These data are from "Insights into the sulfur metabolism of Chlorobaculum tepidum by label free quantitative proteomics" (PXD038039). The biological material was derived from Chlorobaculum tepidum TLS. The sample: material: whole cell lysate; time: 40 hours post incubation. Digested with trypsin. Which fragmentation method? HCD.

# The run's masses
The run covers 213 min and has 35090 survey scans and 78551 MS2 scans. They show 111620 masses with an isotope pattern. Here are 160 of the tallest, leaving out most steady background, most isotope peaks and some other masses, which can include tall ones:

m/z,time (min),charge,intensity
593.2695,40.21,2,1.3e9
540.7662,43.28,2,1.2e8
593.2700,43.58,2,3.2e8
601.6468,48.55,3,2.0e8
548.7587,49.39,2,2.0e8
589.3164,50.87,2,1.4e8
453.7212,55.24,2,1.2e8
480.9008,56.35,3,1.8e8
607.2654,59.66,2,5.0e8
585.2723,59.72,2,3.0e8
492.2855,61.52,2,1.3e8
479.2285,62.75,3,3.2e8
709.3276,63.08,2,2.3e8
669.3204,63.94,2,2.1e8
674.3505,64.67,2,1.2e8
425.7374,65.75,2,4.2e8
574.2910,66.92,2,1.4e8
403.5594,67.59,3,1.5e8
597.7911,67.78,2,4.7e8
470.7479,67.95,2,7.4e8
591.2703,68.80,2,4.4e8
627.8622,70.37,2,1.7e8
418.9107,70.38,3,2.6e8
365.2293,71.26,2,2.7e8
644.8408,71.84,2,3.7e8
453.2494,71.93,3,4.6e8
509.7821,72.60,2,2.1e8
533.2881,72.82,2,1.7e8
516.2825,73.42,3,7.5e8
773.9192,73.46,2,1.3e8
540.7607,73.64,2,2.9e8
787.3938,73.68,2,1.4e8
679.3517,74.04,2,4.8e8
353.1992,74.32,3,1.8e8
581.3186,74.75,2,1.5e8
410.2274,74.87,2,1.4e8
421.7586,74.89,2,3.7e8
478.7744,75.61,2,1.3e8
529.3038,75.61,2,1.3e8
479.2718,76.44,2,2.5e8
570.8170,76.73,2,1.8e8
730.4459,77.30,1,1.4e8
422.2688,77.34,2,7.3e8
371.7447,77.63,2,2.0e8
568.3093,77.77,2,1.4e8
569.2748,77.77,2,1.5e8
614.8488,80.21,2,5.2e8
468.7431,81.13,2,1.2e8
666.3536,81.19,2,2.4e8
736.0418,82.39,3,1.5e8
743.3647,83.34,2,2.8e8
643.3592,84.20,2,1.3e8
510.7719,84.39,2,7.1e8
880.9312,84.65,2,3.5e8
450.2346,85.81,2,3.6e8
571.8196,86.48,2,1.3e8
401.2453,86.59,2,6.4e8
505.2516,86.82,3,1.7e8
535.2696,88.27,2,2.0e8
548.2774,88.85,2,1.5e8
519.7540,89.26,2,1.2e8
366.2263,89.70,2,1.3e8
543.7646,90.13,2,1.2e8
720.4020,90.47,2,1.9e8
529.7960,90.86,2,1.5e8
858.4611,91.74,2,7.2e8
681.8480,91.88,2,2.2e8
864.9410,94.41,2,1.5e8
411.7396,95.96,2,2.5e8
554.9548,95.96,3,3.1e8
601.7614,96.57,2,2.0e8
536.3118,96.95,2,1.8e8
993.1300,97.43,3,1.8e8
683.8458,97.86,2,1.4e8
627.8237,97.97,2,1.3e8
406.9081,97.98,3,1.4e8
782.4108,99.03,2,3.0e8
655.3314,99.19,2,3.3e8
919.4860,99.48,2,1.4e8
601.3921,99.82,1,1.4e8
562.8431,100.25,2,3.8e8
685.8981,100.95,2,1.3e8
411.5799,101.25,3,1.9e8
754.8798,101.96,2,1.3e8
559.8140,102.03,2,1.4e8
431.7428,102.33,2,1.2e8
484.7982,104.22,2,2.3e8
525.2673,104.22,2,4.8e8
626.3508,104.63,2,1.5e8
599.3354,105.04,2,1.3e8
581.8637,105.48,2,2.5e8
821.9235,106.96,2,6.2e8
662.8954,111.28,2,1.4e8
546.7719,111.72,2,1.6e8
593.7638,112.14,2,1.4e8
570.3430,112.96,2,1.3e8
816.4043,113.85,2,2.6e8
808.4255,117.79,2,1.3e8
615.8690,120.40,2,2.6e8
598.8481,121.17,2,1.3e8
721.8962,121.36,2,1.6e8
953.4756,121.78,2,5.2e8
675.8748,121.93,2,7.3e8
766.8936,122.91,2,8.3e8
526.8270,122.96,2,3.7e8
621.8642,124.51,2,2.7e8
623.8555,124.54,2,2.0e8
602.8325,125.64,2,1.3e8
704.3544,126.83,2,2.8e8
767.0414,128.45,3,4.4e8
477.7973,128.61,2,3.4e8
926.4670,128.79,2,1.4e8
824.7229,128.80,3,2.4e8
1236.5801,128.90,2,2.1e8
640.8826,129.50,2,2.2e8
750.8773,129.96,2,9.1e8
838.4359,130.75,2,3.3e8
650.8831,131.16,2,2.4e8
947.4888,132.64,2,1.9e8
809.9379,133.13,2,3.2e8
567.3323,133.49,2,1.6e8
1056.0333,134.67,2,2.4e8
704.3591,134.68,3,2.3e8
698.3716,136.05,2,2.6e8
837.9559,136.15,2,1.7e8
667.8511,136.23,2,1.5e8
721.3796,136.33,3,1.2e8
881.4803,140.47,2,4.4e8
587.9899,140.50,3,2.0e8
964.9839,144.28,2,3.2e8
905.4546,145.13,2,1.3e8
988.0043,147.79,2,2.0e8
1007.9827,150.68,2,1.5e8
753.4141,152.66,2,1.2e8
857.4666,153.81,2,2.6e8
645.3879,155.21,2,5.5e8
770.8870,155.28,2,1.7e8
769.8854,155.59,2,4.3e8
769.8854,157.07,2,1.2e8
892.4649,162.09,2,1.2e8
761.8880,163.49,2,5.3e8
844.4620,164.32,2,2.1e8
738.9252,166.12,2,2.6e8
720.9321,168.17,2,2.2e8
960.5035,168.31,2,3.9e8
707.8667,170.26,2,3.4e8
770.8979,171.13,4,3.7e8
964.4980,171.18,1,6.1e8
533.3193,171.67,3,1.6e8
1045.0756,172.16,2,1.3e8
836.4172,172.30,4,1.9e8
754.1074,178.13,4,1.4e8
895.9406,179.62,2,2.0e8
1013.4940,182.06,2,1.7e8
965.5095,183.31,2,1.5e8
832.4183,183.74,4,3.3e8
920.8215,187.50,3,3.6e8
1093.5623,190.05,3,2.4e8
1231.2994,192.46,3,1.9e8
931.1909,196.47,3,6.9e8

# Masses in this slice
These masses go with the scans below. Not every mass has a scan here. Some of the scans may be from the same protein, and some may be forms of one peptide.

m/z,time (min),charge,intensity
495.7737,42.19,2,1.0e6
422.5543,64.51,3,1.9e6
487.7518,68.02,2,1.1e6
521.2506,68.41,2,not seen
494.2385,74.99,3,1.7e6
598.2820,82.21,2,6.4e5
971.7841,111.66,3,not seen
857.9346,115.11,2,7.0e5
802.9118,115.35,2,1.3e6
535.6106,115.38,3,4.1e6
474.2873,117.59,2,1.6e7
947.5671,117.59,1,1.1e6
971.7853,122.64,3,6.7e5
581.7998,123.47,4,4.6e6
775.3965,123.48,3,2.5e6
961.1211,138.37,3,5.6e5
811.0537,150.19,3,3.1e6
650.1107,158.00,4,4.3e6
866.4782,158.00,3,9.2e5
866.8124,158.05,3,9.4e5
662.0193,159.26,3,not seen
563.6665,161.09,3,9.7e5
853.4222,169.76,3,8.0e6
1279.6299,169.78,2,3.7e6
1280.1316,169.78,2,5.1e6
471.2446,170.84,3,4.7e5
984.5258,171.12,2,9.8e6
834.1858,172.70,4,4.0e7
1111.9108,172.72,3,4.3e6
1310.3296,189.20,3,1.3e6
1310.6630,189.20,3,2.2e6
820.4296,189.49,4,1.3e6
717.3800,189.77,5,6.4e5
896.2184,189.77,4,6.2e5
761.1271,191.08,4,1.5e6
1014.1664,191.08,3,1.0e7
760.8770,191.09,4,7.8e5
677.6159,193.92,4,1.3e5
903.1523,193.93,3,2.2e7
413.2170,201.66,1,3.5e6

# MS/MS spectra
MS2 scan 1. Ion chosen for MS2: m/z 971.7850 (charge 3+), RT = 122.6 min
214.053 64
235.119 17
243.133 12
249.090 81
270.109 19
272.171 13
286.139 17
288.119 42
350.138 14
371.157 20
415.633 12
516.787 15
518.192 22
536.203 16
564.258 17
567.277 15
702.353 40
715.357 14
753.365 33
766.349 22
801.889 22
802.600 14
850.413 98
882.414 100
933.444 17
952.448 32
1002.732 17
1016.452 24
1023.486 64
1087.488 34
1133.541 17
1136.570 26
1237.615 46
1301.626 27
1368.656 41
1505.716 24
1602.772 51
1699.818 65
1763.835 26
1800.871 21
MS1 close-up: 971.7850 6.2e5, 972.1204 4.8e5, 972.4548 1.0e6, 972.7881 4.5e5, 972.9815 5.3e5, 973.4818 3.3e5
Assigned peaks:
m/z 766.349: y8
m/z 1016.452: y10
m/z 1087.488: y11
m/z 1301.626: y13
m/z 1763.835: y17
m/z 882.414: y17 2+
m/z 249.090: b2
m/z 350.138: b3
m/z 536.203: b5
m/z 702.353: y8-CH4SO
m/z 952.448: y10-CH4SO
m/z 1023.486: y11-CH4SO
m/z 1136.570: y12-CH4SO
m/z 1237.615: y13-CH4SO
m/z 1368.656: y14-CH4SO
m/z 1505.716: y15-CH4SO
m/z 1602.772: y16-CH4SO
m/z 1699.818: y17-CH4SO
m/z 850.413: y17-CH4SO 2+
m/z 1800.871: y18-CH4SO
m/z 286.139: b3-CH4SO
m/z 518.192: b5-H2O
m/z 270.109: int. TDA-H2O
m/z 288.119: int. TDA
m/z 564.258: int. PPHMT
Candidate: TM[Oxidation]TDALGTEITPPHMTIASYGGTGTAM[Oxidation]R, 0.90
Source protein: Uncharacterized protein (CT2147, Q8KAK9)

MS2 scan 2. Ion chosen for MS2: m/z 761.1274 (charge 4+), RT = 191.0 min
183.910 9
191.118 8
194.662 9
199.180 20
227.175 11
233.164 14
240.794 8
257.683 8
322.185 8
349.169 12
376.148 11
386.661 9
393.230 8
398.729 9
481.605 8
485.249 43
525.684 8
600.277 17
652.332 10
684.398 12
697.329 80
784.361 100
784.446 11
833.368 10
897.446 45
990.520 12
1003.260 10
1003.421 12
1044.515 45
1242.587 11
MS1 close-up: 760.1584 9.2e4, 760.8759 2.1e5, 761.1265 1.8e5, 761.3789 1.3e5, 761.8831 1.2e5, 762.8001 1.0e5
Assigned peaks:
m/z 322.185: y2
m/z 485.249: y3
m/z 600.277: y4
m/z 697.329: y5
m/z 349.169: y5 2+
m/z 784.361: y6
m/z 897.446: y7
m/z 1044.515: y8
m/z 227.175: b2
m/z 199.180: a2
m/z 376.148: int. PDY
Candidate: LLQDDASFWNHTLDGLAVFISPDYFR at M+1, 0.90
Source protein: Uncharacterized protein (CT2147, Q8KAK9)

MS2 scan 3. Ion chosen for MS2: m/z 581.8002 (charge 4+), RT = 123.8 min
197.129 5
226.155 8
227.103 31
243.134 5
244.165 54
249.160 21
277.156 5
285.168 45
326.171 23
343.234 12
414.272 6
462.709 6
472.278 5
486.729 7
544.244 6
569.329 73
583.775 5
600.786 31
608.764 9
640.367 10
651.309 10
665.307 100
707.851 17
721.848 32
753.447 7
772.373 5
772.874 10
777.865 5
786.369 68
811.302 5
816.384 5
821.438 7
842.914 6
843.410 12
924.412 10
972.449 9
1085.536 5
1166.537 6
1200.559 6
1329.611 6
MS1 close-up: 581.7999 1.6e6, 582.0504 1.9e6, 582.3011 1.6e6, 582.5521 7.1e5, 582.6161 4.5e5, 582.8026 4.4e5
Assigned peaks:
m/z 244.165: y2
m/z 343.234: y3
m/z 472.278: y4
m/z 569.329: y5
m/z 285.168: y5 2+
m/z 640.367: y6
m/z 753.447: y7
m/z 277.156: b2
m/z 972.449: b8
m/z 486.729: b8 2+
m/z 1085.536: b9
m/z 1200.559: b10
m/z 600.786: b10 2+
m/z 1329.611: b11
m/z 665.307: b11 2+
m/z 721.848: b12 2+
m/z 786.369: b13 2+
m/z 842.914: b14 2+
m/z 226.155: y2-H2O
m/z 249.160: a2
m/z 197.129: int. VP
m/z 227.103: int. PE
m/z 243.134: int. EI
m/z 326.171: int. PEV
Candidate: LYEGTRDHLDEIELAPEVPK, 0.99
Source protein: Uncharacterized protein (CT2147, Q8KAK9)

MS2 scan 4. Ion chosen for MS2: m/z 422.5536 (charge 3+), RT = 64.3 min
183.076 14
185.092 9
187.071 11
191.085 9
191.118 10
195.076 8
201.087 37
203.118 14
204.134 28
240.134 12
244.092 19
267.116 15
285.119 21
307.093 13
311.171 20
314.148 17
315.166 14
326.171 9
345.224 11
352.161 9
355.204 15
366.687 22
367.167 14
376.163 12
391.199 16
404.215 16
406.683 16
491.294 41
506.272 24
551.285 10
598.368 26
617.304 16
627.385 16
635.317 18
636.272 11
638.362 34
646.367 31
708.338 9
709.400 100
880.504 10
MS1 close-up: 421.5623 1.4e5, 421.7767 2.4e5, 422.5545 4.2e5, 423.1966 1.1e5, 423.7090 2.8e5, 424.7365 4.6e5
Assigned peaks:
m/z 491.294: y4
m/z 638.362: y5
m/z 709.400: y6
m/z 355.204: y6 2+
m/z 201.087: b2
m/z 311.171: y5-NH3 2+
m/z 183.076: b2-H2O
m/z 244.092: int. ADG
Candidate: AEADGIAFSTKR, 0.90
Source protein: Uncharacterized protein (CT2147, Q8KAK9)

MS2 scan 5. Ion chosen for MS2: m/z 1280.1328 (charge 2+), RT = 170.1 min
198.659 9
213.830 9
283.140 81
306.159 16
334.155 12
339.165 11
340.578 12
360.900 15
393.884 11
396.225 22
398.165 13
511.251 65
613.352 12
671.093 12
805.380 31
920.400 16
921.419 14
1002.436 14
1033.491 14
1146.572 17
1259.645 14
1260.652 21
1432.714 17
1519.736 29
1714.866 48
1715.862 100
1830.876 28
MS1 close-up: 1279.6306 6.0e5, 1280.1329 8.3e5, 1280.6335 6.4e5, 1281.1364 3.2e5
Assigned peaks:
m/z 805.380: y8
m/z 920.400: y9
m/z 1033.491: y10
m/z 1146.572: y11
m/z 1259.645: y12
m/z 1714.866: y17
m/z 334.155: b2
m/z 306.159: a2
m/z 283.140: int. PGQ
m/z 396.225: int. PGQI
m/z 511.251: int. PGQID
m/z 1260.652: y12 isotope
m/z 1715.862: y17 isotope
Candidate: FWPGQIDPVSGDILLDEASQASGR at M+1, 0.90
Source protein: Uncharacterized protein (CT2147, Q8KAK9)

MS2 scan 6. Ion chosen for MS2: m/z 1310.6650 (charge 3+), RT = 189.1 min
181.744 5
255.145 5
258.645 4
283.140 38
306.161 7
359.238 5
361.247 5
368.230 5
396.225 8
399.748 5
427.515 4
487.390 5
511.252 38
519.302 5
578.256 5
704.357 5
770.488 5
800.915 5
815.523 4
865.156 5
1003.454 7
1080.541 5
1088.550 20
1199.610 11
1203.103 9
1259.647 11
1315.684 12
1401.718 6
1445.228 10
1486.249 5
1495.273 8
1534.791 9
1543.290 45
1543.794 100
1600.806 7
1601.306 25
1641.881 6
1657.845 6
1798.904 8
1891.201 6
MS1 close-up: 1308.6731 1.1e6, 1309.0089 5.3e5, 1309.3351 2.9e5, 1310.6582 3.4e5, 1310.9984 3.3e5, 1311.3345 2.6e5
Assigned peaks:
m/z 359.238: y3
m/z 770.488: y8
m/z 1088.550: y21 2+
m/z 1315.684: y25 2+
m/z 1401.718: y27 2+
m/z 1445.228: y28 2+
m/z 1543.290: y30 2+
m/z 1600.806: y31 2+
m/z 1486.249: y29-NH3 2+
m/z 1534.791: y30-NH3 2+
m/z 306.161: a2
m/z 283.140: int. PGQ
m/z 396.225: int. PGQI
m/z 511.252: int. PGQID
m/z 1543.794: y30 2+ isotope
m/z 1601.306: y31 2+ isotope
Candidate: FWPGQIDPVSGDILLDEASQASGRDVFEELGAAVLAR at M+1, 0.55
Source protein: Uncharacterized protein (CT2147, Q8KAK9), if the peptide is right

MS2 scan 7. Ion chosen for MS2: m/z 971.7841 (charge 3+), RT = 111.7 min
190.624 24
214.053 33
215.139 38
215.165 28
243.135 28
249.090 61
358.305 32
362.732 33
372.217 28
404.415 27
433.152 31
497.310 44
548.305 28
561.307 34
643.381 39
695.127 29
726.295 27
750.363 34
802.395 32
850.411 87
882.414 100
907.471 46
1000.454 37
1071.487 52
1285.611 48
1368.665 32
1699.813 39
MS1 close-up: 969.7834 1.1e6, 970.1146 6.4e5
Assigned peaks:
m/z 750.363: y8
m/z 1000.454: y10
m/z 1071.487: y11
m/z 1285.611: y13
m/z 882.414: y17 2+
m/z 249.090: b2
m/z 1368.665: y14-CH4SO
m/z 1699.813: y17-CH4SO
m/z 850.411: y17-CH4SO 2+
Candidate: TM[Oxidation]TDALGTEITPPHM[Oxidation]TIASYGGTGTAMR, 0.60
Source protein: Uncharacterized protein (CT2147, Q8KAK9), if the peptide is right

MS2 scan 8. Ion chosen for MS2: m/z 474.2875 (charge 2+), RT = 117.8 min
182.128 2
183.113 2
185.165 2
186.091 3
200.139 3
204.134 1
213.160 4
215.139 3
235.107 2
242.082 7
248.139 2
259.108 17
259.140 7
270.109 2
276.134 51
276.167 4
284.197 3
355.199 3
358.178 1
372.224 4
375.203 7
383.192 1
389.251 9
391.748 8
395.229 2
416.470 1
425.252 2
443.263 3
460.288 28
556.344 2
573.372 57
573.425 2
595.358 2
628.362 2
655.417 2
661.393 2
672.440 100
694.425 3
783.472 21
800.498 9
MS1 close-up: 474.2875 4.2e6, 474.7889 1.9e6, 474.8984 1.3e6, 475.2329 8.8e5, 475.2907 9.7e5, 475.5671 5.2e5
Assigned peaks:
m/z 276.167: y2
m/z 389.251: y3
m/z 460.288: y4
m/z 573.372: y5
m/z 672.440: y6
m/z 800.498: y7
m/z 276.134: b2
m/z 375.203: b3
m/z 259.140: y2-NH3
m/z 372.224: y3-NH3
m/z 443.263: y4-NH3
m/z 556.344: y5-NH3
m/z 655.417: y6-NH3
m/z 783.472: y7-NH3
m/z 391.748: y7-H2O 2+
m/z 259.108: b2-NH3
m/z 358.178: b3-NH3
m/z 248.139: a2
m/z 185.165: int. VL-CO
m/z 213.160: int. VL
m/z 215.139: int. LT
m/z 284.197: int. VLA
Candidate: FQVLALTR, 0.99
Source protein: Uncharacterized protein (CT2147, Q8KAK9)

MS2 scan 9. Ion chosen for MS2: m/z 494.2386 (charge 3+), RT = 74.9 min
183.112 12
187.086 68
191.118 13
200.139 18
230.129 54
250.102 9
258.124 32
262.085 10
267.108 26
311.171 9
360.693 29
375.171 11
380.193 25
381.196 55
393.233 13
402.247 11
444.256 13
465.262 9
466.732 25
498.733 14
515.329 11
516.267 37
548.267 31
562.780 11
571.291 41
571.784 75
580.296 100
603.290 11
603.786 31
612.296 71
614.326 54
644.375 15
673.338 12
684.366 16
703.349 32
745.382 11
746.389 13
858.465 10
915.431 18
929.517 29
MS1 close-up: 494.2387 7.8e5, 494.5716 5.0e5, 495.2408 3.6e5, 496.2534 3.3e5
Assigned peaks:
m/z 360.693: y5 2+
m/z 498.733: y7 2+
m/z 548.267: y8 2+
m/z 612.296: y9 2+
m/z 258.124: b2
m/z 703.349: y5-NH3
m/z 466.732: y7-CH4SO 2+
m/z 516.267: y8-CH4SO 2+
m/z 580.296: y9-CH4SO 2+
m/z 603.290: y9-H2O 2+
m/z 603.786: y9-NH3 2+
m/z 230.129: a2
m/z 375.171: int. QVM[Oxidation]
Candidate: AWQVM[Oxidation]EPYRER, 0.90
Source protein: Uncharacterized protein (CT2147, Q8KAK9)

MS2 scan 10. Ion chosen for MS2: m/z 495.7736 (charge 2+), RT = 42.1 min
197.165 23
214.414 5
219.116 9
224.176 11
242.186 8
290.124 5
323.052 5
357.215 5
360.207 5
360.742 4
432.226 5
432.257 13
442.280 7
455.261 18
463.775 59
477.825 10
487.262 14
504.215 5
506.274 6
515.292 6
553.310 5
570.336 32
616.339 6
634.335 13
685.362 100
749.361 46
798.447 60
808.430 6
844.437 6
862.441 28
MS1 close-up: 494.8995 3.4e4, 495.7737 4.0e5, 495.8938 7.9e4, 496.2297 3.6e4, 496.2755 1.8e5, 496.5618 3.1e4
Assigned peaks:
m/z 506.274: y4
m/z 634.335: y5
m/z 749.361: y6
m/z 862.441: y7
m/z 242.186: b2
m/z 357.215: b3
m/z 442.280: y4-CH4SO
m/z 570.336: y5-CH4SO
m/z 685.362: y6-CH4SO
m/z 798.447: y7-CH4SO
m/z 844.437: y7-H2O
m/z 224.176: b2-H2O
m/z 463.775: precursor-CH4SO 2+
m/z 487.262: precursor-NH3 2+
m/z 504.215: int. IDQM[Oxidation]
Candidate: KIDQM[Oxidation]IAR, 0.99
Source protein: Uncharacterized protein (CT2147, Q8KAK9)

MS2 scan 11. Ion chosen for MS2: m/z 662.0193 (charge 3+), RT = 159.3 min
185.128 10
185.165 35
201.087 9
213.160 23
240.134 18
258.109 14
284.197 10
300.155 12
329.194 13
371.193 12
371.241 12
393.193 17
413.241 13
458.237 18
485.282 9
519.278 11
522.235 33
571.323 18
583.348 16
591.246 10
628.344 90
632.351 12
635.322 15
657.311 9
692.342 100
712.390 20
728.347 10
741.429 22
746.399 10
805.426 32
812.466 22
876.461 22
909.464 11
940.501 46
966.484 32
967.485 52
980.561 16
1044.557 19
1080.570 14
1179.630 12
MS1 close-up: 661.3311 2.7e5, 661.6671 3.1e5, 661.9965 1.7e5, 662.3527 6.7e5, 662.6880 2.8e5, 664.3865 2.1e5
Assigned peaks:
m/z 393.193: y3
m/z 522.235: y4
m/z 635.322: y5
m/z 692.342: y6
m/z 805.426: y7
m/z 876.461: y8
m/z 1044.557: y10
m/z 213.160: b2
m/z 284.197: b3
m/z 413.241: b4
m/z 583.348: b6
m/z 712.390: b7
m/z 940.501: b9
m/z 1179.630: b12
m/z 329.194: y3-CH4SO
m/z 458.237: y4-CH4SO
m/z 571.323: y5-CH4SO
m/z 628.344: y6-CH4SO
m/z 741.429: y7-CH4SO
m/z 812.466: y8-CH4SO
m/z 980.561: y10-CH4SO
m/z 185.165: a2
m/z 185.128: int. AL
m/z 201.087: int. AE
m/z 240.134: int. PAA
m/z 258.109: int. AEG
m/z 300.155: int. VAE
m/z 371.193: int. AEGI
Candidate: LVAEGIEIDPAALGLEAM[Oxidation]R, 0.99
Source protein: Uncharacterized protein (CT2147, Q8KAK9)
Looks chimeric with: M[Oxidation]DSGIALAGALGYNFNPVR, 3+, precursor 661.33. Ions: y3 371.241, y4 485.282, b6 591.246, y5 632.351, y6 746.399, y7 909.464, y8 966.484

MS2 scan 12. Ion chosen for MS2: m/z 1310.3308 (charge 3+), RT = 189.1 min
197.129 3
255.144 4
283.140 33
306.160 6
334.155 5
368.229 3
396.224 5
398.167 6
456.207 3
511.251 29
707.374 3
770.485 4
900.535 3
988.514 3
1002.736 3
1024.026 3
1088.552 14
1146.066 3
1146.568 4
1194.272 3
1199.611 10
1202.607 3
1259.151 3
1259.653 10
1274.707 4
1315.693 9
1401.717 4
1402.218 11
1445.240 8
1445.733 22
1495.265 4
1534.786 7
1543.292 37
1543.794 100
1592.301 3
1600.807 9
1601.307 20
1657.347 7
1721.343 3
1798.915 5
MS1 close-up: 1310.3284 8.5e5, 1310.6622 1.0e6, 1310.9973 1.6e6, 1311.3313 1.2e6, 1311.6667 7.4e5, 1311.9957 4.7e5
Assigned peaks:
m/z 770.485: y8
m/z 1274.707: y12
m/z 988.514: y19 2+
m/z 1024.026: y20 2+
m/z 1088.552: y21 2+
m/z 1146.066: y22 2+
m/z 1202.607: y23 2+
m/z 1259.151: y24 2+
m/z 1315.693: y25 2+
m/z 1401.717: y27 2+
m/z 1445.240: y28 2+
m/z 1543.292: y30 2+
m/z 1600.807: y31 2+
m/z 1657.347: y32 2+
m/z 334.155: b2
m/z 1534.786: y30-NH3 2+
m/z 1592.301: y31-NH3 2+
m/z 306.160: a2
m/z 283.140: int. PGQ
m/z 396.224: int. PGQI
m/z 456.207: int. PVSGD
m/z 511.251: int. PGQID
m/z 1146.568: y22 2+ isotope
m/z 1402.218: y27 2+ isotope
m/z 1445.733: y28 2+ isotope
m/z 1543.794: y30 2+ isotope
m/z 1601.307: y31 2+ isotope
Candidate: FWPGQIDPVSGDILLDEASQASGRDVFEELGAAVLAR, 0.90
Source protein: Uncharacterized protein (CT2147, Q8KAK9)

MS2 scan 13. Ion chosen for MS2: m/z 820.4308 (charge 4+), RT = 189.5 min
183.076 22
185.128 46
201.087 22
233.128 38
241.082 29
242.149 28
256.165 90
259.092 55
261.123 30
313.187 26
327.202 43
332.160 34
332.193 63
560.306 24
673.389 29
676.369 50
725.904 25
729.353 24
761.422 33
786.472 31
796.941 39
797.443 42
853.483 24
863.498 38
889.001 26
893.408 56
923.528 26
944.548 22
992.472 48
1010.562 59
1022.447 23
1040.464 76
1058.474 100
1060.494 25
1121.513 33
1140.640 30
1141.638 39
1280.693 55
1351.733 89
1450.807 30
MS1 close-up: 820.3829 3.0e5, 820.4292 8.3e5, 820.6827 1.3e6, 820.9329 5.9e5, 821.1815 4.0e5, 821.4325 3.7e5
Assigned peaks:
m/z 332.193: y3
m/z 560.306: y5
m/z 673.389: y6
m/z 786.472: y7
m/z 923.528: y8
m/z 1010.562: y9
m/z 1280.693: y12
m/z 1351.733: y13
m/z 676.369: y13 2+
m/z 1450.807: y14
m/z 725.904: y14 2+
m/z 761.422: y15 2+
m/z 796.941: y16 2+
m/z 853.483: y17 2+
m/z 889.001: y18 2+
m/z 201.087: b2
m/z 1058.474: b11
m/z 183.076: b2-H2O
m/z 1040.464: b11-H2O
m/z 185.128: int. AI
m/z 233.128: int. PY-CO
m/z 242.149: int. AAV
m/z 256.165: int. AIA
m/z 261.123: int. PY
m/z 313.187: int. AAVA
m/z 327.202: int. AIAA
m/z 332.160: int. PYA
m/z 797.443: y16 2+ isotope
Candidate: EAEGGKLGSDNPYAIAIAAVAGNVSHLLLDGQK, 0.90
Source protein: Uncharacterized protein (CT2147, Q8KAK9)

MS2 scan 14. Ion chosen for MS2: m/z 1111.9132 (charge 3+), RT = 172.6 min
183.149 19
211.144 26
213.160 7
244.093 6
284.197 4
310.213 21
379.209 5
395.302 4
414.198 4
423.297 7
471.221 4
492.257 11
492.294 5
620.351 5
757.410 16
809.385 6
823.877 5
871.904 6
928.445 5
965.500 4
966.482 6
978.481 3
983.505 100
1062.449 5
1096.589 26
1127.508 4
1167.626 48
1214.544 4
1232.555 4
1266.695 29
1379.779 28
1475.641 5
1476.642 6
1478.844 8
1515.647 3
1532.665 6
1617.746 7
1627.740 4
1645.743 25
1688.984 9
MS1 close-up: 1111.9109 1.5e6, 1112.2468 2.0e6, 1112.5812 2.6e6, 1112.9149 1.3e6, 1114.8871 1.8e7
Assigned peaks:
m/z 492.294: y4
m/z 620.351: y5
m/z 757.410: y6
m/z 379.209: y6 2+
m/z 983.505: y8
m/z 492.257: y8 2+
m/z 1096.589: y9
m/z 1167.626: y10
m/z 1266.695: y11
m/z 1379.779: y12
m/z 1478.844: y13
m/z 1688.984: y15
m/z 414.198: b4
m/z 471.221: b5
m/z 1127.508: b10
m/z 1214.544: b11
m/z 1475.641: b14
m/z 1532.665: b15
m/z 1645.743: b16
m/z 871.904: b17 2+
m/z 928.445: b18 2+
m/z 965.500: y8-H2O
m/z 966.482: y8-NH3
m/z 809.385: b8-H2O
m/z 1515.647: b15-NH3
m/z 1627.740: b16-H2O
m/z 1617.746: a16
m/z 183.149: int. LP-CO
m/z 211.144: int. LP
m/z 213.160: int. LV
m/z 244.093: int. DQ
m/z 284.197: int. LVA
m/z 310.213: int. PLV
m/z 423.297: int. LPLV
m/z 1476.642: b14 isotope
Candidate: AVDQGINEYHSSSSGLPLVLVALPEHQGLFR, 0.99
Source protein: Uncharacterized protein (CT2147, Q8KAK9)

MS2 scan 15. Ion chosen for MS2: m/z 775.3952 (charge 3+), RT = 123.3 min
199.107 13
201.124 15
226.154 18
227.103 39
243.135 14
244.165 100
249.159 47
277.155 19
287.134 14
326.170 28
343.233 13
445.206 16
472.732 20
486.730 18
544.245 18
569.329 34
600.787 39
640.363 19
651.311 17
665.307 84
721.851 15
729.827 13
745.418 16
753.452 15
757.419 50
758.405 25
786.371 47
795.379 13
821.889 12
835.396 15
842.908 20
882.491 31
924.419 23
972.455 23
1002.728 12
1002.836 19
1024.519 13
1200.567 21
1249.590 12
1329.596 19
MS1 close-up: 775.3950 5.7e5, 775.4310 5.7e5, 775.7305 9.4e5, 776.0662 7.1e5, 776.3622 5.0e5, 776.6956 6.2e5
The same neutral mass as scan 3, in a different charge state. Recurring here: scan 3's b12 2+, b13 2+, b14 2+, y2, y3, y5, y6 and y7.
Assigned peaks:
m/z 244.165: y2
m/z 343.233: y3
m/z 569.329: y5
m/z 640.363: y6
m/z 753.452: y7
m/z 882.491: y8
m/z 1024.519: y18 2+
m/z 277.155: b2
m/z 835.396: b7
m/z 972.455: b8
m/z 486.730: b8 2+
m/z 1200.567: b10
m/z 600.787: b10 2+
m/z 1329.596: b11
m/z 665.307: b11 2+
m/z 721.851: b12 2+
m/z 786.371: b13 2+
m/z 842.908: b14 2+
m/z 226.154: y2-H2O
m/z 445.206: b4-H2O
m/z 249.159: a2
m/z 199.107: int. PE-CO
m/z 227.103: int. PE
m/z 243.135: int. EI
m/z 326.170: int. PEV
Candidate: LYEGTRDHLDEIELAPEVPK, 0.99
Source protein: Uncharacterized protein (CT2147, Q8KAK9)

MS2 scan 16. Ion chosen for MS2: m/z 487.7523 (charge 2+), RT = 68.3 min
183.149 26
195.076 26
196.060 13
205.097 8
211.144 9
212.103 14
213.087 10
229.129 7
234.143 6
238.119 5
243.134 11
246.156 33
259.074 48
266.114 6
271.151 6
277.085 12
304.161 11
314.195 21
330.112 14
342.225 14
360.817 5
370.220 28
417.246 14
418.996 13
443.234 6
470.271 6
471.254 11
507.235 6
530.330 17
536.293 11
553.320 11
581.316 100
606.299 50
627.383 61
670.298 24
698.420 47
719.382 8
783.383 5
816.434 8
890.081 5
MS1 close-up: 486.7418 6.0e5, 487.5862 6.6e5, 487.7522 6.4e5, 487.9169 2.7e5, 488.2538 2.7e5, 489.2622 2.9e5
Assigned peaks:
m/z 304.161: y2
m/z 417.246: y3
m/z 530.330: y4
m/z 627.383: y5
m/z 314.195: y5 2+
m/z 698.420: y6
m/z 277.085: b2
m/z 213.087: b2-CH4SO
m/z 259.074: b2-H2O
m/z 330.112: b3-H2O
Candidate: EM[Oxidation]APLIER, 0.99
Source protein: Uncharacterized protein (CT2147, Q8KAK9)
Looks chimeric with: RNVPNPIYM[Oxidation]QGR, 3+, precursor 487.59. Ions: b2 271.151, b3 370.220, y4 507.235, b5 581.316, y5 670.298, y6 783.383

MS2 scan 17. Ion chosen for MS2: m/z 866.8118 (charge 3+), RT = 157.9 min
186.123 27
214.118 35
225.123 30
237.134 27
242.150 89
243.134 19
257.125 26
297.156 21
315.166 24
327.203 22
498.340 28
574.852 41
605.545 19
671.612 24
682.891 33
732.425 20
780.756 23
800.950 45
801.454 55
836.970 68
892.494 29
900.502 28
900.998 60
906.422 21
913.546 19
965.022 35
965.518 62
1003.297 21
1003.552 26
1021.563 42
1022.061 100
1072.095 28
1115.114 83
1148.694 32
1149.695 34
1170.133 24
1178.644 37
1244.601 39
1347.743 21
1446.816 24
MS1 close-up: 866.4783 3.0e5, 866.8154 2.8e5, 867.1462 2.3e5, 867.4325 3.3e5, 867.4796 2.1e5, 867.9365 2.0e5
Assigned peaks:
m/z 498.340: y4
m/z 1148.694: y9
m/z 574.852: y9 2+
m/z 682.891: y11 2+
m/z 732.425: y12 2+
m/z 800.950: y13 2+
m/z 900.502: y15 2+
m/z 965.022: y16 2+
m/z 1021.563: y17 2+
m/z 1178.644: y20 2+
m/z 242.150: b2
m/z 1347.743: y11-NH3
m/z 1446.816: y12-NH3
m/z 1170.133: y20-NH3 2+
m/z 225.123: b2-NH3
m/z 297.156: int. QSV-H2O
m/z 315.166: int. QSV
m/z 801.454: y13 2+ isotope
m/z 900.998: y15 2+ isotope
m/z 965.518: y16 2+ isotope
m/z 1022.061: y17 2+ isotope
m/z 1149.695: y9 isotope
Candidate: LQQSVLEQAHVTDAFYIRPLIR at M+1, 0.90
Source protein: Uncharacterized protein (CT2147, Q8KAK9)

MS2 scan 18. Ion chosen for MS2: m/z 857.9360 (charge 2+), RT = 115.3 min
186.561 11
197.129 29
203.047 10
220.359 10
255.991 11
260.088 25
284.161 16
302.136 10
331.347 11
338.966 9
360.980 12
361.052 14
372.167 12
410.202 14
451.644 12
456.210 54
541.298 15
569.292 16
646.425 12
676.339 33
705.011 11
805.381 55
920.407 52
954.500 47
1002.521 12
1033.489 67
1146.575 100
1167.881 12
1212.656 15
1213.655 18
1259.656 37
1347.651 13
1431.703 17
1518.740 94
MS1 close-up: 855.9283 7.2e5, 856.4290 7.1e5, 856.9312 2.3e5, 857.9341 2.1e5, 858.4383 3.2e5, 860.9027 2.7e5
Assigned peaks:
m/z 676.339: y7
m/z 805.381: y8
m/z 920.407: y9
m/z 1033.489: y10
m/z 1146.575: y11
m/z 1259.656: y12
m/z 1431.703: y14
m/z 1518.740: y15
m/z 197.129: b2
m/z 284.161: b3
m/z 456.210: b5
m/z 569.292: b6
m/z 541.298: a6
m/z 260.088: int. SGD
Candidate: PVSGDILLDEASQASGR, 0.99
Source protein: Uncharacterized protein (CT2147, Q8KAK9)

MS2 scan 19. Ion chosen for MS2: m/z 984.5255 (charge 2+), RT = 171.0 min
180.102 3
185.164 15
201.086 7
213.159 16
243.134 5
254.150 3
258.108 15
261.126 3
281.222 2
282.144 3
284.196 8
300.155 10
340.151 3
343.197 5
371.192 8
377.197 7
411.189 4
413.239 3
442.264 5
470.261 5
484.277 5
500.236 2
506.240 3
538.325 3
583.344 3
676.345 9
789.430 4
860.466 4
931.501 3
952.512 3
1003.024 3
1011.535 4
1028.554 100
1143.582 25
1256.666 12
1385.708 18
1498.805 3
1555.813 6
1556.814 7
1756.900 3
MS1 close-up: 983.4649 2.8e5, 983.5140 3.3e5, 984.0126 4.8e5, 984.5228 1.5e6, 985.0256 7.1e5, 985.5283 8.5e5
Against scan 11, this peptide measures about 16.00 Da lighter. Recurring here: that scan's b2, b3, b4 and b6. Shifted by that mass: that scan's y3 to 377.197, y4 to 506.240, y6 to 676.345, y7 to 789.430, y8 to 860.466.
Assigned peaks:
m/z 377.197: y3
m/z 506.240: y4
m/z 676.345: y6
m/z 789.430: y7
m/z 860.466: y8
m/z 931.501: y9
m/z 1028.554: y10
m/z 1143.582: y11
m/z 1256.666: y12
m/z 1385.708: y13
m/z 1498.805: y14
m/z 1555.813: y15
m/z 213.159: b2
m/z 284.196: b3
m/z 413.239: b4
m/z 470.261: b5
m/z 583.344: b6
m/z 1011.535: y10-NH3
m/z 185.164: a2
m/z 442.264: a5
m/z 201.086: int. AE
m/z 243.134: int. IE
m/z 258.108: int. AEG
m/z 282.144: int. VAE-H2O
m/z 300.155: int. VAE
m/z 371.192: int. AEGI
m/z 1556.814: y15 isotope
Candidate: LVAEGIEIDPAALGLEAMR, 0.99
Source protein: Uncharacterized protein (CT2147, Q8KAK9)

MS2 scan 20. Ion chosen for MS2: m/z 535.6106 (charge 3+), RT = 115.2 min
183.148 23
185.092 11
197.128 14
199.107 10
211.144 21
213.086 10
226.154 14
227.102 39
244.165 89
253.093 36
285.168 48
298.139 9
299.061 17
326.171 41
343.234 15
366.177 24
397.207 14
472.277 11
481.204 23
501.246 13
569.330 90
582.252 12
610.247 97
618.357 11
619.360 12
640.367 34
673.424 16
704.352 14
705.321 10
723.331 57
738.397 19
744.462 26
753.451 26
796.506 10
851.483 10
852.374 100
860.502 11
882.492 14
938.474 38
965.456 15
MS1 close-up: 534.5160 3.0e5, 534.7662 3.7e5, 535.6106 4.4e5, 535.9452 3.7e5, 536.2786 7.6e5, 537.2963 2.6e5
Against scan 15, this peptide measures about 719.35 Da lighter. Recurring here: scan 15's y2, y3, y5, y6, y7 and y8. Shifted by that mass: scan 15's b10 to 481.204 (b4 here), b11 to 610.247 (b5 here).
Assigned peaks:
m/z 244.165: y2
m/z 343.234: y3
m/z 472.277: y4
m/z 569.330: y5
m/z 285.168: y5 2+
m/z 640.367: y6
m/z 753.451: y7
m/z 882.492: y8
m/z 253.093: b2
m/z 366.177: b3
m/z 481.204: b4
m/z 610.247: b5
m/z 723.331: b6
m/z 852.374: b7
m/z 965.456: b8
m/z 226.154: y2-H2O
m/z 705.321: b6-H2O
m/z 582.252: a5
m/z 197.128: int. VP
m/z 199.107: int. PE-CO
m/z 227.102: int. PE
m/z 298.139: int. APE
m/z 326.171: int. PEV
m/z 397.207: int. APEV
Candidate: DHLDEIELAPEVPK, 0.99
Source protein: Uncharacterized protein (CT2147, Q8KAK9)

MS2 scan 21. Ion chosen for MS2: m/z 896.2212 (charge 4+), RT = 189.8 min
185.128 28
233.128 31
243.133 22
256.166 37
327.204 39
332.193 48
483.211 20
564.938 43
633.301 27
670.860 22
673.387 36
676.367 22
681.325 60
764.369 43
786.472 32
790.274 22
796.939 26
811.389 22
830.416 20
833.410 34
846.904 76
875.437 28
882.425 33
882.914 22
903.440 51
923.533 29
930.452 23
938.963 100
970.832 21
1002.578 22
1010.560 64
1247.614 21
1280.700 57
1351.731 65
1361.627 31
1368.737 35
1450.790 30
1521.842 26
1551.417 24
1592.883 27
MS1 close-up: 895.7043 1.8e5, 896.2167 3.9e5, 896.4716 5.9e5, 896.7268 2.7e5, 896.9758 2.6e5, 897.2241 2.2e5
Compared with scan 13, the neutral mass is about 303.16 Da heavier. The peaks in common include scan 13's y7, y8, y9, y12, y13, y13 2+, y14 and y16 2+. Moved by the same mass: that scan's b11 to 1361.627 (b13 here).
Assigned peaks:
m/z 332.193: y3
m/z 673.387: y6
m/z 786.472: y7
m/z 923.533: y8
m/z 1010.560: y9
m/z 1280.700: y12
m/z 1351.731: y13
m/z 676.367: y13 2+
m/z 1450.790: y14
m/z 1521.842: y15
m/z 1592.883: y16
m/z 796.939: y16 2+
m/z 633.301: b5
m/z 875.437: b8
m/z 1247.614: b12
m/z 1361.627: b13
m/z 681.325: b13 2+
m/z 811.389: b15 2+
m/z 846.904: b16 2+
m/z 564.938: b16 3+
m/z 903.440: b17 2+
m/z 938.963: b18 2+
m/z 930.452: b18-NH3 2+
m/z 185.128: int. AI
m/z 256.166: int. AIA
m/z 327.204: int. AIAA
Candidate: FREAEGGKLGSDNPYAIAIAAVAGNVSHLLLDGQK, 0.99
Source protein: Uncharacterized protein (CT2147, Q8KAK9)

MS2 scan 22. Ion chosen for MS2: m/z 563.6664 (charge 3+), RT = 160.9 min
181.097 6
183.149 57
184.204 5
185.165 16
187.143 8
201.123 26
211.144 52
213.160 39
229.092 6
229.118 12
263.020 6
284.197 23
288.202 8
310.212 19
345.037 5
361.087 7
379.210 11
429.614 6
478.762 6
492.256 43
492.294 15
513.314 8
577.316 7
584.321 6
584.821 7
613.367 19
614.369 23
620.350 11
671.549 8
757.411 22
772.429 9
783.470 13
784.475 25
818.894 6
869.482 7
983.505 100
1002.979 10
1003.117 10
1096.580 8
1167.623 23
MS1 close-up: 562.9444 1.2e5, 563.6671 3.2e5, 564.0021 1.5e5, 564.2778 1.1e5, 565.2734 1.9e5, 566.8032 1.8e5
Relative to scan 14, this peptide measures about 1644.74 Da lighter. The peaks in common include scan 14's y4, y5, y6, y6 2+, y8, y8 2+, y9 and y10.
Assigned peaks:
m/z 492.294: y4
m/z 620.350: y5
m/z 757.411: y6
m/z 379.210: y6 2+
m/z 983.505: y8
m/z 492.256: y8 2+
m/z 1096.580: y9
m/z 1167.623: y10
m/z 584.321: y10 2+
m/z 211.144: b2
m/z 310.212: b3
m/z 183.149: a2
m/z 185.165: int. LV-CO
m/z 213.160: int. LV
m/z 284.197: int. LVA
m/z 584.821: y10 2+ isotope
Candidate: PLVLVALPEHQGLFR, 0.99
Source protein: Uncharacterized protein (CT2147, Q8KAK9)

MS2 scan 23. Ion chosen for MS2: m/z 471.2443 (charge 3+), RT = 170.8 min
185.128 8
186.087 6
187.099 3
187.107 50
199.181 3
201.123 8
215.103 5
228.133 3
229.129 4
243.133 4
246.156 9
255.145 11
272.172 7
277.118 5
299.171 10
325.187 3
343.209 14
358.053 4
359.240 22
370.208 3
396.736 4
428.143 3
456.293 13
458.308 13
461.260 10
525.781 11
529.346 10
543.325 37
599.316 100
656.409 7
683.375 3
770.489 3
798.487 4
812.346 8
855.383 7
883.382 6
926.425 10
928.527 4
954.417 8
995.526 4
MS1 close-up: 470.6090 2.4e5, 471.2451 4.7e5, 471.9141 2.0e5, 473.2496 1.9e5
Assigned peaks:
m/z 246.156: y2
m/z 359.240: y3
m/z 458.308: y4
m/z 529.346: y5
m/z 770.489: y8
m/z 461.260: y9 2+
m/z 525.781: y10 2+
m/z 599.316: y11 2+
m/z 215.103: b2
m/z 812.346: b7
m/z 883.382: b8
m/z 954.417: b9
m/z 229.129: y2-NH3
m/z 187.107: a2
m/z 855.383: a8
m/z 926.425: a9
m/z 185.128: int. LA
m/z 277.118: int. FE
m/z 299.171: int. GAAV
m/z 428.143: int. FEE[Cation:Na]
Candidate: DVFEELGAAVLAR, carrying a sodium ion in place of a proton (+21.982 Da) at an undetermined site, 0.90
Source protein: Uncharacterized protein (CT2147, Q8KAK9)

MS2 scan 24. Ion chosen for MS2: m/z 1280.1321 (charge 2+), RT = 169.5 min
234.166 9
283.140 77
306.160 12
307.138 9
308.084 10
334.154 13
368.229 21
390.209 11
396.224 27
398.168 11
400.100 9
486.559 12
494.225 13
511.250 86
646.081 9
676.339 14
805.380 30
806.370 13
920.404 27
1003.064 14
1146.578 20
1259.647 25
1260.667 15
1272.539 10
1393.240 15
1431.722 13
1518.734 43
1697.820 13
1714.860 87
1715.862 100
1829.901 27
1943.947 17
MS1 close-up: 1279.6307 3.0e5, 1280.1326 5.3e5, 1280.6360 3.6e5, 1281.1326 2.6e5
Assigned peaks:
m/z 390.209: y4
m/z 676.339: y7
m/z 805.380: y8
m/z 920.404: y9
m/z 1146.578: y11
m/z 1259.647: y12
m/z 1431.722: y14
m/z 1518.734: y15
m/z 1714.860: y17
m/z 1829.901: y18
m/z 334.154: b2
m/z 1697.820: y17-NH3
m/z 306.160: a2
m/z 283.140: int. PGQ
m/z 396.224: int. PGQI
m/z 511.250: int. PGQID
m/z 1715.862: y17 isotope
Candidate: FWPGQIDPVSGDILLDEASQASGR at M+1, 0.90
Source protein: Uncharacterized protein (CT2147, Q8KAK9)

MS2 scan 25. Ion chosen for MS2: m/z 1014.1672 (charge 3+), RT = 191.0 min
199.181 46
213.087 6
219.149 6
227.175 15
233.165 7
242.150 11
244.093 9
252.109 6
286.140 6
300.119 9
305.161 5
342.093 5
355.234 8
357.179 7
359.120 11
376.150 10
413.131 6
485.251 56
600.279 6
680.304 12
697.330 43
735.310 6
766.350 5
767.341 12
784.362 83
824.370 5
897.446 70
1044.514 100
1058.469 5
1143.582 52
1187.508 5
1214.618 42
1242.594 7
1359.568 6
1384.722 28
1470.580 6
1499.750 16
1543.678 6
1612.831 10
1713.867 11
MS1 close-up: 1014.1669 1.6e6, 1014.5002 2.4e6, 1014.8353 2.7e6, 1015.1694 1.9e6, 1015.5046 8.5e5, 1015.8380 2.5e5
Assigned peaks:
m/z 485.251: y3
m/z 600.279: y4
m/z 697.330: y5
m/z 784.362: y6
m/z 897.446: y7
m/z 1044.514: y8
m/z 1143.582: y9
m/z 1214.618: y10
m/z 1384.722: y12
m/z 1499.750: y13
m/z 1612.831: y14
m/z 227.175: b2
m/z 355.234: b3
m/z 305.161: y2-NH3
m/z 680.304: y5-NH3
m/z 766.350: y6-H2O
m/z 767.341: y6-NH3
m/z 199.181: a2
m/z 213.087: int. PD
m/z 242.150: int. LQ
m/z 244.093: int. QD
m/z 252.109: int. NH
m/z 286.140: int. LDG
m/z 300.119: int. SPD
m/z 357.179: int. LQD
m/z 359.120: int. QDD
m/z 376.150: int. PDY
Candidate: LLQDDASFWNHTLDGLAVFISPDYFR, 0.99
Source protein: Uncharacterized protein (CT2147, Q8KAK9)

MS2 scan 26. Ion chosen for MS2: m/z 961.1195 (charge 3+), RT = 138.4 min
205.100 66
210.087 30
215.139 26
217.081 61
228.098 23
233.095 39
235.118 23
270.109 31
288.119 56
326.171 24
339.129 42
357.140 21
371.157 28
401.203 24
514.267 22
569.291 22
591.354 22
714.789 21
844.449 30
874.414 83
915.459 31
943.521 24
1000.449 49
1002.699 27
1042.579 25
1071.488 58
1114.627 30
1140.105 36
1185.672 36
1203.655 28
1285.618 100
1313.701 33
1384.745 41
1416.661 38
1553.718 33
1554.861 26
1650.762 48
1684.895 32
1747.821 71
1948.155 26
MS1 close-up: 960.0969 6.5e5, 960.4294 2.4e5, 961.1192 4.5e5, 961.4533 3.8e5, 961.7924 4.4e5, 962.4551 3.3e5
Assigned peaks:
m/z 1000.449: y10
m/z 1071.488: y11
m/z 1285.618: y13
m/z 1416.661: y14
m/z 1553.718: y15
m/z 1650.762: y16
m/z 1747.821: y17
m/z 874.414: y17 2+
m/z 233.095: b2
m/z 205.100: a2
m/z 270.109: int. TDA-H2O
m/z 288.119: int. TDA
m/z 401.203: int. TDAL
Candidate: TMTDALGTEITPPHMTIASYGGTGTAMR, 0.90
Source protein: Uncharacterized protein (CT2147, Q8KAK9)

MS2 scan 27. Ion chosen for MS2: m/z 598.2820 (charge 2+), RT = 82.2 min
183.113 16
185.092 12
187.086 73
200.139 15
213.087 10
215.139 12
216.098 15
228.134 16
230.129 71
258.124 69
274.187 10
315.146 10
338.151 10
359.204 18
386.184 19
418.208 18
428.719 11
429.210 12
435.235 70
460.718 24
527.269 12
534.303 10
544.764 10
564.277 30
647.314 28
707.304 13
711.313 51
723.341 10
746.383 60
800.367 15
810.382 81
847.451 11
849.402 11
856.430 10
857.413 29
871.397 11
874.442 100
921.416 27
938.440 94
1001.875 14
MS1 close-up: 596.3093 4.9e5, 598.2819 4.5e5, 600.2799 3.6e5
Assigned peaks:
m/z 435.235: y3
m/z 564.277: y4
m/z 711.313: y5
m/z 810.382: y6
m/z 938.440: y7
m/z 258.124: b2
m/z 386.184: b3
m/z 418.208: y3-NH3
m/z 647.314: y5-CH4SO
m/z 746.383: y6-CH4SO
m/z 874.442: y7-CH4SO
m/z 921.416: y7-NH3
m/z 460.718: y7-H2O 2+
m/z 230.129: a2
m/z 200.139: int. QV-CO
m/z 228.134: int. QV
m/z 315.146: int. WQ
Candidate: AWQVM[Oxidation]EPYR, 0.99
Source protein: Uncharacterized protein (CT2147, Q8KAK9)

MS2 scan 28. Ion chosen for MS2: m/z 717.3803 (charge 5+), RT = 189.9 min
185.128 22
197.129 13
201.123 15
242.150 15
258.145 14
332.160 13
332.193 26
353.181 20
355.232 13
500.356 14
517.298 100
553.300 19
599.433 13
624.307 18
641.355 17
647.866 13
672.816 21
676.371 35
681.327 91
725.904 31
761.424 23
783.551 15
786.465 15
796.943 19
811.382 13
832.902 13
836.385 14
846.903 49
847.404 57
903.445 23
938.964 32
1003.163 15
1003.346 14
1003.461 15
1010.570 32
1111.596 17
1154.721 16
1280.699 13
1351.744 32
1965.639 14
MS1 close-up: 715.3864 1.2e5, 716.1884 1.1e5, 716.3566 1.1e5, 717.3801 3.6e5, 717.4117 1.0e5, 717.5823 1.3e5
Assigned peaks:
m/z 332.193: y3
m/z 786.465: y7
m/z 1010.570: y9
m/z 1280.699: y12
m/z 1351.744: y13
m/z 676.371: y13 2+
m/z 725.904: y14 2+
m/z 761.424: y15 2+
m/z 796.943: y16 2+
m/z 624.307: b12 2+
m/z 681.327: b13 2+
m/z 811.382: b15 2+
m/z 846.903: b16 2+
m/z 903.445: b17 2+
m/z 938.964: b18 2+
m/z 258.145: y2-NH3
m/z 672.816: b13-NH3 2+
m/z 185.128: int. AI
m/z 242.150: int. AAV
m/z 332.160: int. PYA
m/z 355.232: int. IAAV
m/z 847.404: b16 2+ isotope
Candidate: FREAEGGKLGSDNPYAIAIAAVAGNVSHLLLDGQK at M+1, 0.90
Source protein: Uncharacterized protein (CT2147, Q8KAK9)

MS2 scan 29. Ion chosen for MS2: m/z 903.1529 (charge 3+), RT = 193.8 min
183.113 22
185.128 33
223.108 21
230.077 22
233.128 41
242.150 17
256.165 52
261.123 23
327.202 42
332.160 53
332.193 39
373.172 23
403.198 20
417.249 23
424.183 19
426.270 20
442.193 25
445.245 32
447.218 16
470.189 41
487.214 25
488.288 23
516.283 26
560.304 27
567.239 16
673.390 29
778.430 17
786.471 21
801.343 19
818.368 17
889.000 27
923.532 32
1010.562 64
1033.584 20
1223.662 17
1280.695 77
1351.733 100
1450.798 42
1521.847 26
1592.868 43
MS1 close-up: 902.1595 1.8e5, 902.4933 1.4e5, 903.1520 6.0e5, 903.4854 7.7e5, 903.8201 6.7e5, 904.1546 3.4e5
Relative to scan 13, the neutral mass is about 571.26 Da lighter. Recurring here: that scan's y6, y7, y8, y9, y12, y13, y14 and y18 2+. Moved by the same mass: scan 13's b11 to 487.214 (b5 here).
Assigned peaks:
m/z 332.193: y3
m/z 447.218: y4
m/z 560.304: y5
m/z 673.390: y6
m/z 786.471: y7
m/z 923.532: y8
m/z 1010.562: y9
m/z 1280.695: y12
m/z 1351.733: y13
m/z 1450.798: y14
m/z 1521.847: y15
m/z 1592.868: y16
m/z 889.000: y18 2+
m/z 373.172: b4
m/z 487.214: b5
m/z 818.368: b8
m/z 470.189: b5-NH3
m/z 567.239: b6-NH3
m/z 801.343: b8-NH3
m/z 185.128: int. AI
m/z 230.077: int. DN
m/z 233.128: int. PY-CO
m/z 242.150: int. AAV
m/z 256.165: int. AIA
m/z 261.123: int. PY
m/z 327.202: int. AIAA
m/z 332.160: int. PYA
m/z 445.245: int. PYAI
m/z 516.283: int. PYAIA
Candidate: LGSDNPYAIAIAAVAGNVSHLLLDGQK, 0.99
Source protein: Uncharacterized protein (CT2147, Q8KAK9)

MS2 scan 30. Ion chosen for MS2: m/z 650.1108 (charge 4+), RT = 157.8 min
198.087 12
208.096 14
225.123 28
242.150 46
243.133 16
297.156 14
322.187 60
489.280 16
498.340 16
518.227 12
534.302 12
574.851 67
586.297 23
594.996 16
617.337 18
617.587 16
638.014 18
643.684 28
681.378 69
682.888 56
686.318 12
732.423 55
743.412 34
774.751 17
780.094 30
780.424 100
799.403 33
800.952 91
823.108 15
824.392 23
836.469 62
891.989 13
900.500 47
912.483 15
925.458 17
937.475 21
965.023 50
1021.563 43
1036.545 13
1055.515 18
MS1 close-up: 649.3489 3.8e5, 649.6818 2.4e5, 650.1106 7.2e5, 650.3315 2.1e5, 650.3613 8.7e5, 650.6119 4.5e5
Assigned peaks:
m/z 498.340: y4
m/z 574.851: y9 2+
m/z 682.888: y11 2+
m/z 732.423: y12 2+
m/z 800.952: y13 2+
m/z 534.302: y13 3+
m/z 836.469: y14 2+
m/z 900.500: y15 2+
m/z 965.023: y16 2+
m/z 643.684: y16 3+
m/z 1021.563: y17 2+
m/z 681.378: y17 3+
m/z 743.412: y19 3+
m/z 242.150: b2
m/z 617.337: b11 2+
m/z 891.989: y15-NH3 2+
m/z 225.123: b2-NH3
m/z 780.424: b7-H2O
m/z 243.133: int. LE
Candidate: LQQSVLEQAHVTDAFYIRPLIR, 0.99
Source protein: Uncharacterized protein (CT2147, Q8KAK9)

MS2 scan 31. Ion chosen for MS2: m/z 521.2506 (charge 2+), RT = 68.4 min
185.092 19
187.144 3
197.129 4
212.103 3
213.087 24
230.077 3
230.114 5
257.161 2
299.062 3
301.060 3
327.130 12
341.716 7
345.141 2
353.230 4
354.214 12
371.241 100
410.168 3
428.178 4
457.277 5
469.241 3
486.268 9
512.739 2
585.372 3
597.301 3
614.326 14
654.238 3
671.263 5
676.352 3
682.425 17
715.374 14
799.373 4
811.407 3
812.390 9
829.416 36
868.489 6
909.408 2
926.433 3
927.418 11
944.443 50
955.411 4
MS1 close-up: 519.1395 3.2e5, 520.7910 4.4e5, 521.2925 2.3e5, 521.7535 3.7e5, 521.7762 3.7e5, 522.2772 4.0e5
Assigned peaks:
m/z 371.241: y3
m/z 486.268: y4
m/z 614.326: y5
m/z 715.374: y6
m/z 829.416: y7
m/z 944.443: y8
m/z 213.087: b2
m/z 327.130: b3
m/z 428.178: b4
m/z 671.263: b6
m/z 257.161: y2-NH3
m/z 353.230: y3-H2O
m/z 354.214: y3-NH3
m/z 469.241: y4-NH3
m/z 597.301: y5-NH3
m/z 811.407: y7-H2O
m/z 812.390: y7-NH3
m/z 926.433: y8-H2O
m/z 927.418: y8-NH3
m/z 410.168: b4-H2O
m/z 654.238: b6-NH3
m/z 185.092: a2
m/z 512.739: precursor-NH3 2+
m/z 197.129: int. PV
m/z 212.103: int. TQ-H2O
m/z 230.077: int. DN
m/z 230.114: int. TQ
m/z 345.141: int. TQD
Candidate: PDNTQDPVR, 0.99
Source protein: Uncharacterized protein (CT2147, Q8KAK9)

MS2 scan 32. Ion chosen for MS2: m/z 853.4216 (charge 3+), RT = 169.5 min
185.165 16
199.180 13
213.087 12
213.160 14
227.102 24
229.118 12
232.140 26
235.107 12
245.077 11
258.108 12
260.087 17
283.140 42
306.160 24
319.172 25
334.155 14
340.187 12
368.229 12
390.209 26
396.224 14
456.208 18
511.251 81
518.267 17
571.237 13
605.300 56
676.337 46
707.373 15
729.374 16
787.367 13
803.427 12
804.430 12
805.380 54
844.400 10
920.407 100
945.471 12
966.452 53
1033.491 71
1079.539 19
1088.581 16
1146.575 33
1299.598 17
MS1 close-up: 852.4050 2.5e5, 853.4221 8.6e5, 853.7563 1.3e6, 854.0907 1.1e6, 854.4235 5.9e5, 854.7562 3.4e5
Compared with scan 18, the neutral mass is about 843.39 Da heavier. Recurring here: scan 18's y7, y8, y9, y10 and y11. Shifted by that mass: scan 18's b5 to 1299.598 (b12 here).
Assigned peaks:
m/z 232.140: y2
m/z 319.172: y3
m/z 390.209: y4
m/z 518.267: y5
m/z 605.300: y6
m/z 676.337: y7
m/z 805.380: y8
m/z 920.407: y9
m/z 1033.491: y10
m/z 1146.575: y11
m/z 334.155: b2
m/z 729.374: b6
m/z 844.400: b7
m/z 1299.598: b12
m/z 787.367: y8-H2O
m/z 306.160: a2
m/z 213.087: int. DP
m/z 229.118: int. ID
m/z 245.077: int. DE
m/z 260.087: int. SGD
m/z 283.140: int. PGQ
m/z 396.224: int. PGQI
m/z 456.208: int. PVSGD
m/z 511.251: int. PGQID
Candidate: FWPGQIDPVSGDILLDEASQASGR, 0.99
Source protein: Uncharacterized protein (CT2147, Q8KAK9)

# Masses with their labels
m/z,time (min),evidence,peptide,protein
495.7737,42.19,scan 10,KIDQM[Oxidation]IAR,Uncharacterized protein (Q8KAK9)
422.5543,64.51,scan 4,AEADGIAFSTKR,Uncharacterized protein (Q8KAK9)
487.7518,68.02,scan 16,EM[Oxidation]APLIER,Uncharacterized protein (Q8KAK9)
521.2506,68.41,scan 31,PDNTQDPVR,Uncharacterized protein (Q8KAK9)
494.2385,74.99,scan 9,AWQVM[Oxidation]EPYRER,Uncharacterized protein (Q8KAK9)
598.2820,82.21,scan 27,AWQVM[Oxidation]EPYR,Uncharacterized protein (Q8KAK9)
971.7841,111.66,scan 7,TM[Oxidation]TDALGTEITPPHM[Oxidation]TIASYGGTGTAMR (uncertain),"Uncharacterized protein (Q8KAK9), if the peptide is right"
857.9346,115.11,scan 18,PVSGDILLDEASQASGR,Uncharacterized protein (Q8KAK9)
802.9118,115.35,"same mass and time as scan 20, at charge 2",DHLDEIELAPEVPK,Uncharacterized protein (Q8KAK9)
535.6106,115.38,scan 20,DHLDEIELAPEVPK,Uncharacterized protein (Q8KAK9)
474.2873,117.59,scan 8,FQVLALTR,Uncharacterized protein (Q8KAK9)
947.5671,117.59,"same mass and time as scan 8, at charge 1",FQVLALTR,Uncharacterized protein (Q8KAK9)
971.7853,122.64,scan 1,TM[Oxidation]TDALGTEITPPHMTIASYGGTGTAM[Oxidation]R,Uncharacterized protein (Q8KAK9)
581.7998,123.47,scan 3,LYEGTRDHLDEIELAPEVPK,Uncharacterized protein (Q8KAK9)
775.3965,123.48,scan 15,LYEGTRDHLDEIELAPEVPK,Uncharacterized protein (Q8KAK9)
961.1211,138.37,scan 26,TMTDALGTEITPPHMTIASYGGTGTAMR,Uncharacterized protein (Q8KAK9)
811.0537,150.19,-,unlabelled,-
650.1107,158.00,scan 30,LQQSVLEQAHVTDAFYIRPLIR,Uncharacterized protein (Q8KAK9)
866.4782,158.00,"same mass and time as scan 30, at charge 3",LQQSVLEQAHVTDAFYIRPLIR,Uncharacterized protein (Q8KAK9)
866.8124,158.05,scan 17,LQQSVLEQAHVTDAFYIRPLIR at M+1,Uncharacterized protein (Q8KAK9)
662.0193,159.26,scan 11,LVAEGIEIDPAALGLEAM[Oxidation]R,Uncharacterized protein (Q8KAK9)
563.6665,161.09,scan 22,PLVLVALPEHQGLFR,Uncharacterized protein (Q8KAK9)
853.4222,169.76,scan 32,FWPGQIDPVSGDILLDEASQASGR,Uncharacterized protein (Q8KAK9)
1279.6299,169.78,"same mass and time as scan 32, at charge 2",FWPGQIDPVSGDILLDEASQASGR,Uncharacterized protein (Q8KAK9)
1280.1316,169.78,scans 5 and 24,FWPGQIDPVSGDILLDEASQASGR at M+1,Uncharacterized protein (Q8KAK9)
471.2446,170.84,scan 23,"DVFEELGAAVLAR plus a sodium ion in place of a proton (+21.982 Da), site not determined",Uncharacterized protein (Q8KAK9)
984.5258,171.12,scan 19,LVAEGIEIDPAALGLEAMR,Uncharacterized protein (Q8KAK9)
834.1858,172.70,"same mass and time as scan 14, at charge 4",AVDQGINEYHSSSSGLPLVLVALPEHQGLFR,Uncharacterized protein (Q8KAK9)
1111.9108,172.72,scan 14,AVDQGINEYHSSSSGLPLVLVALPEHQGLFR,Uncharacterized protein (Q8KAK9)
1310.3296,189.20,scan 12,FWPGQIDPVSGDILLDEASQASGRDVFEELGAAVLAR,Uncharacterized protein (Q8KAK9)
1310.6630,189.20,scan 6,FWPGQIDPVSGDILLDEASQASGRDVFEELGAAVLAR at M+1 (uncertain),"Uncharacterized protein (Q8KAK9), if the peptide is right"
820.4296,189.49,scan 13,EAEGGKLGSDNPYAIAIAAVAGNVSHLLLDGQK,Uncharacterized protein (Q8KAK9)
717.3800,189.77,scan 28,FREAEGGKLGSDNPYAIAIAAVAGNVSHLLLDGQK at M+1,Uncharacterized protein (Q8KAK9)
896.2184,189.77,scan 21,FREAEGGKLGSDNPYAIAIAAVAGNVSHLLLDGQK,Uncharacterized protein (Q8KAK9)
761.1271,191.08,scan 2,LLQDDASFWNHTLDGLAVFISPDYFR at M+1,Uncharacterized protein (Q8KAK9)
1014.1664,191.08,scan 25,LLQDDASFWNHTLDGLAVFISPDYFR,Uncharacterized protein (Q8KAK9)
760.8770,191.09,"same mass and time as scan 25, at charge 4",LLQDDASFWNHTLDGLAVFISPDYFR,Uncharacterized protein (Q8KAK9)
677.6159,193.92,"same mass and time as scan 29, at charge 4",LGSDNPYAIAIAAVAGNVSHLLLDGQK,Uncharacterized protein (Q8KAK9)
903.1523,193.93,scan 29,LGSDNPYAIAIAAVAGNVSHLLLDGQK,Uncharacterized protein (Q8KAK9)
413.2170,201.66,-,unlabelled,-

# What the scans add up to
- Scans 1, 2, 3, 4, 5, 8, 9, 10, 11, 12, 13, 14, 15, 16, 17, 18, 19, 20, 21, 22, 23, 24, 25, 26, 27, 28, 29, 30, 31 and 32: 22 peptides of Uncharacterized protein (CT2147, Q8KAK9). These scans cover residues 32-40, 48-67, 70-95, 99-120, 128-135, 140-187, 207-237, 245-263 and 266-356 of its 381 residues. Scans 6 and 7 may belong here too.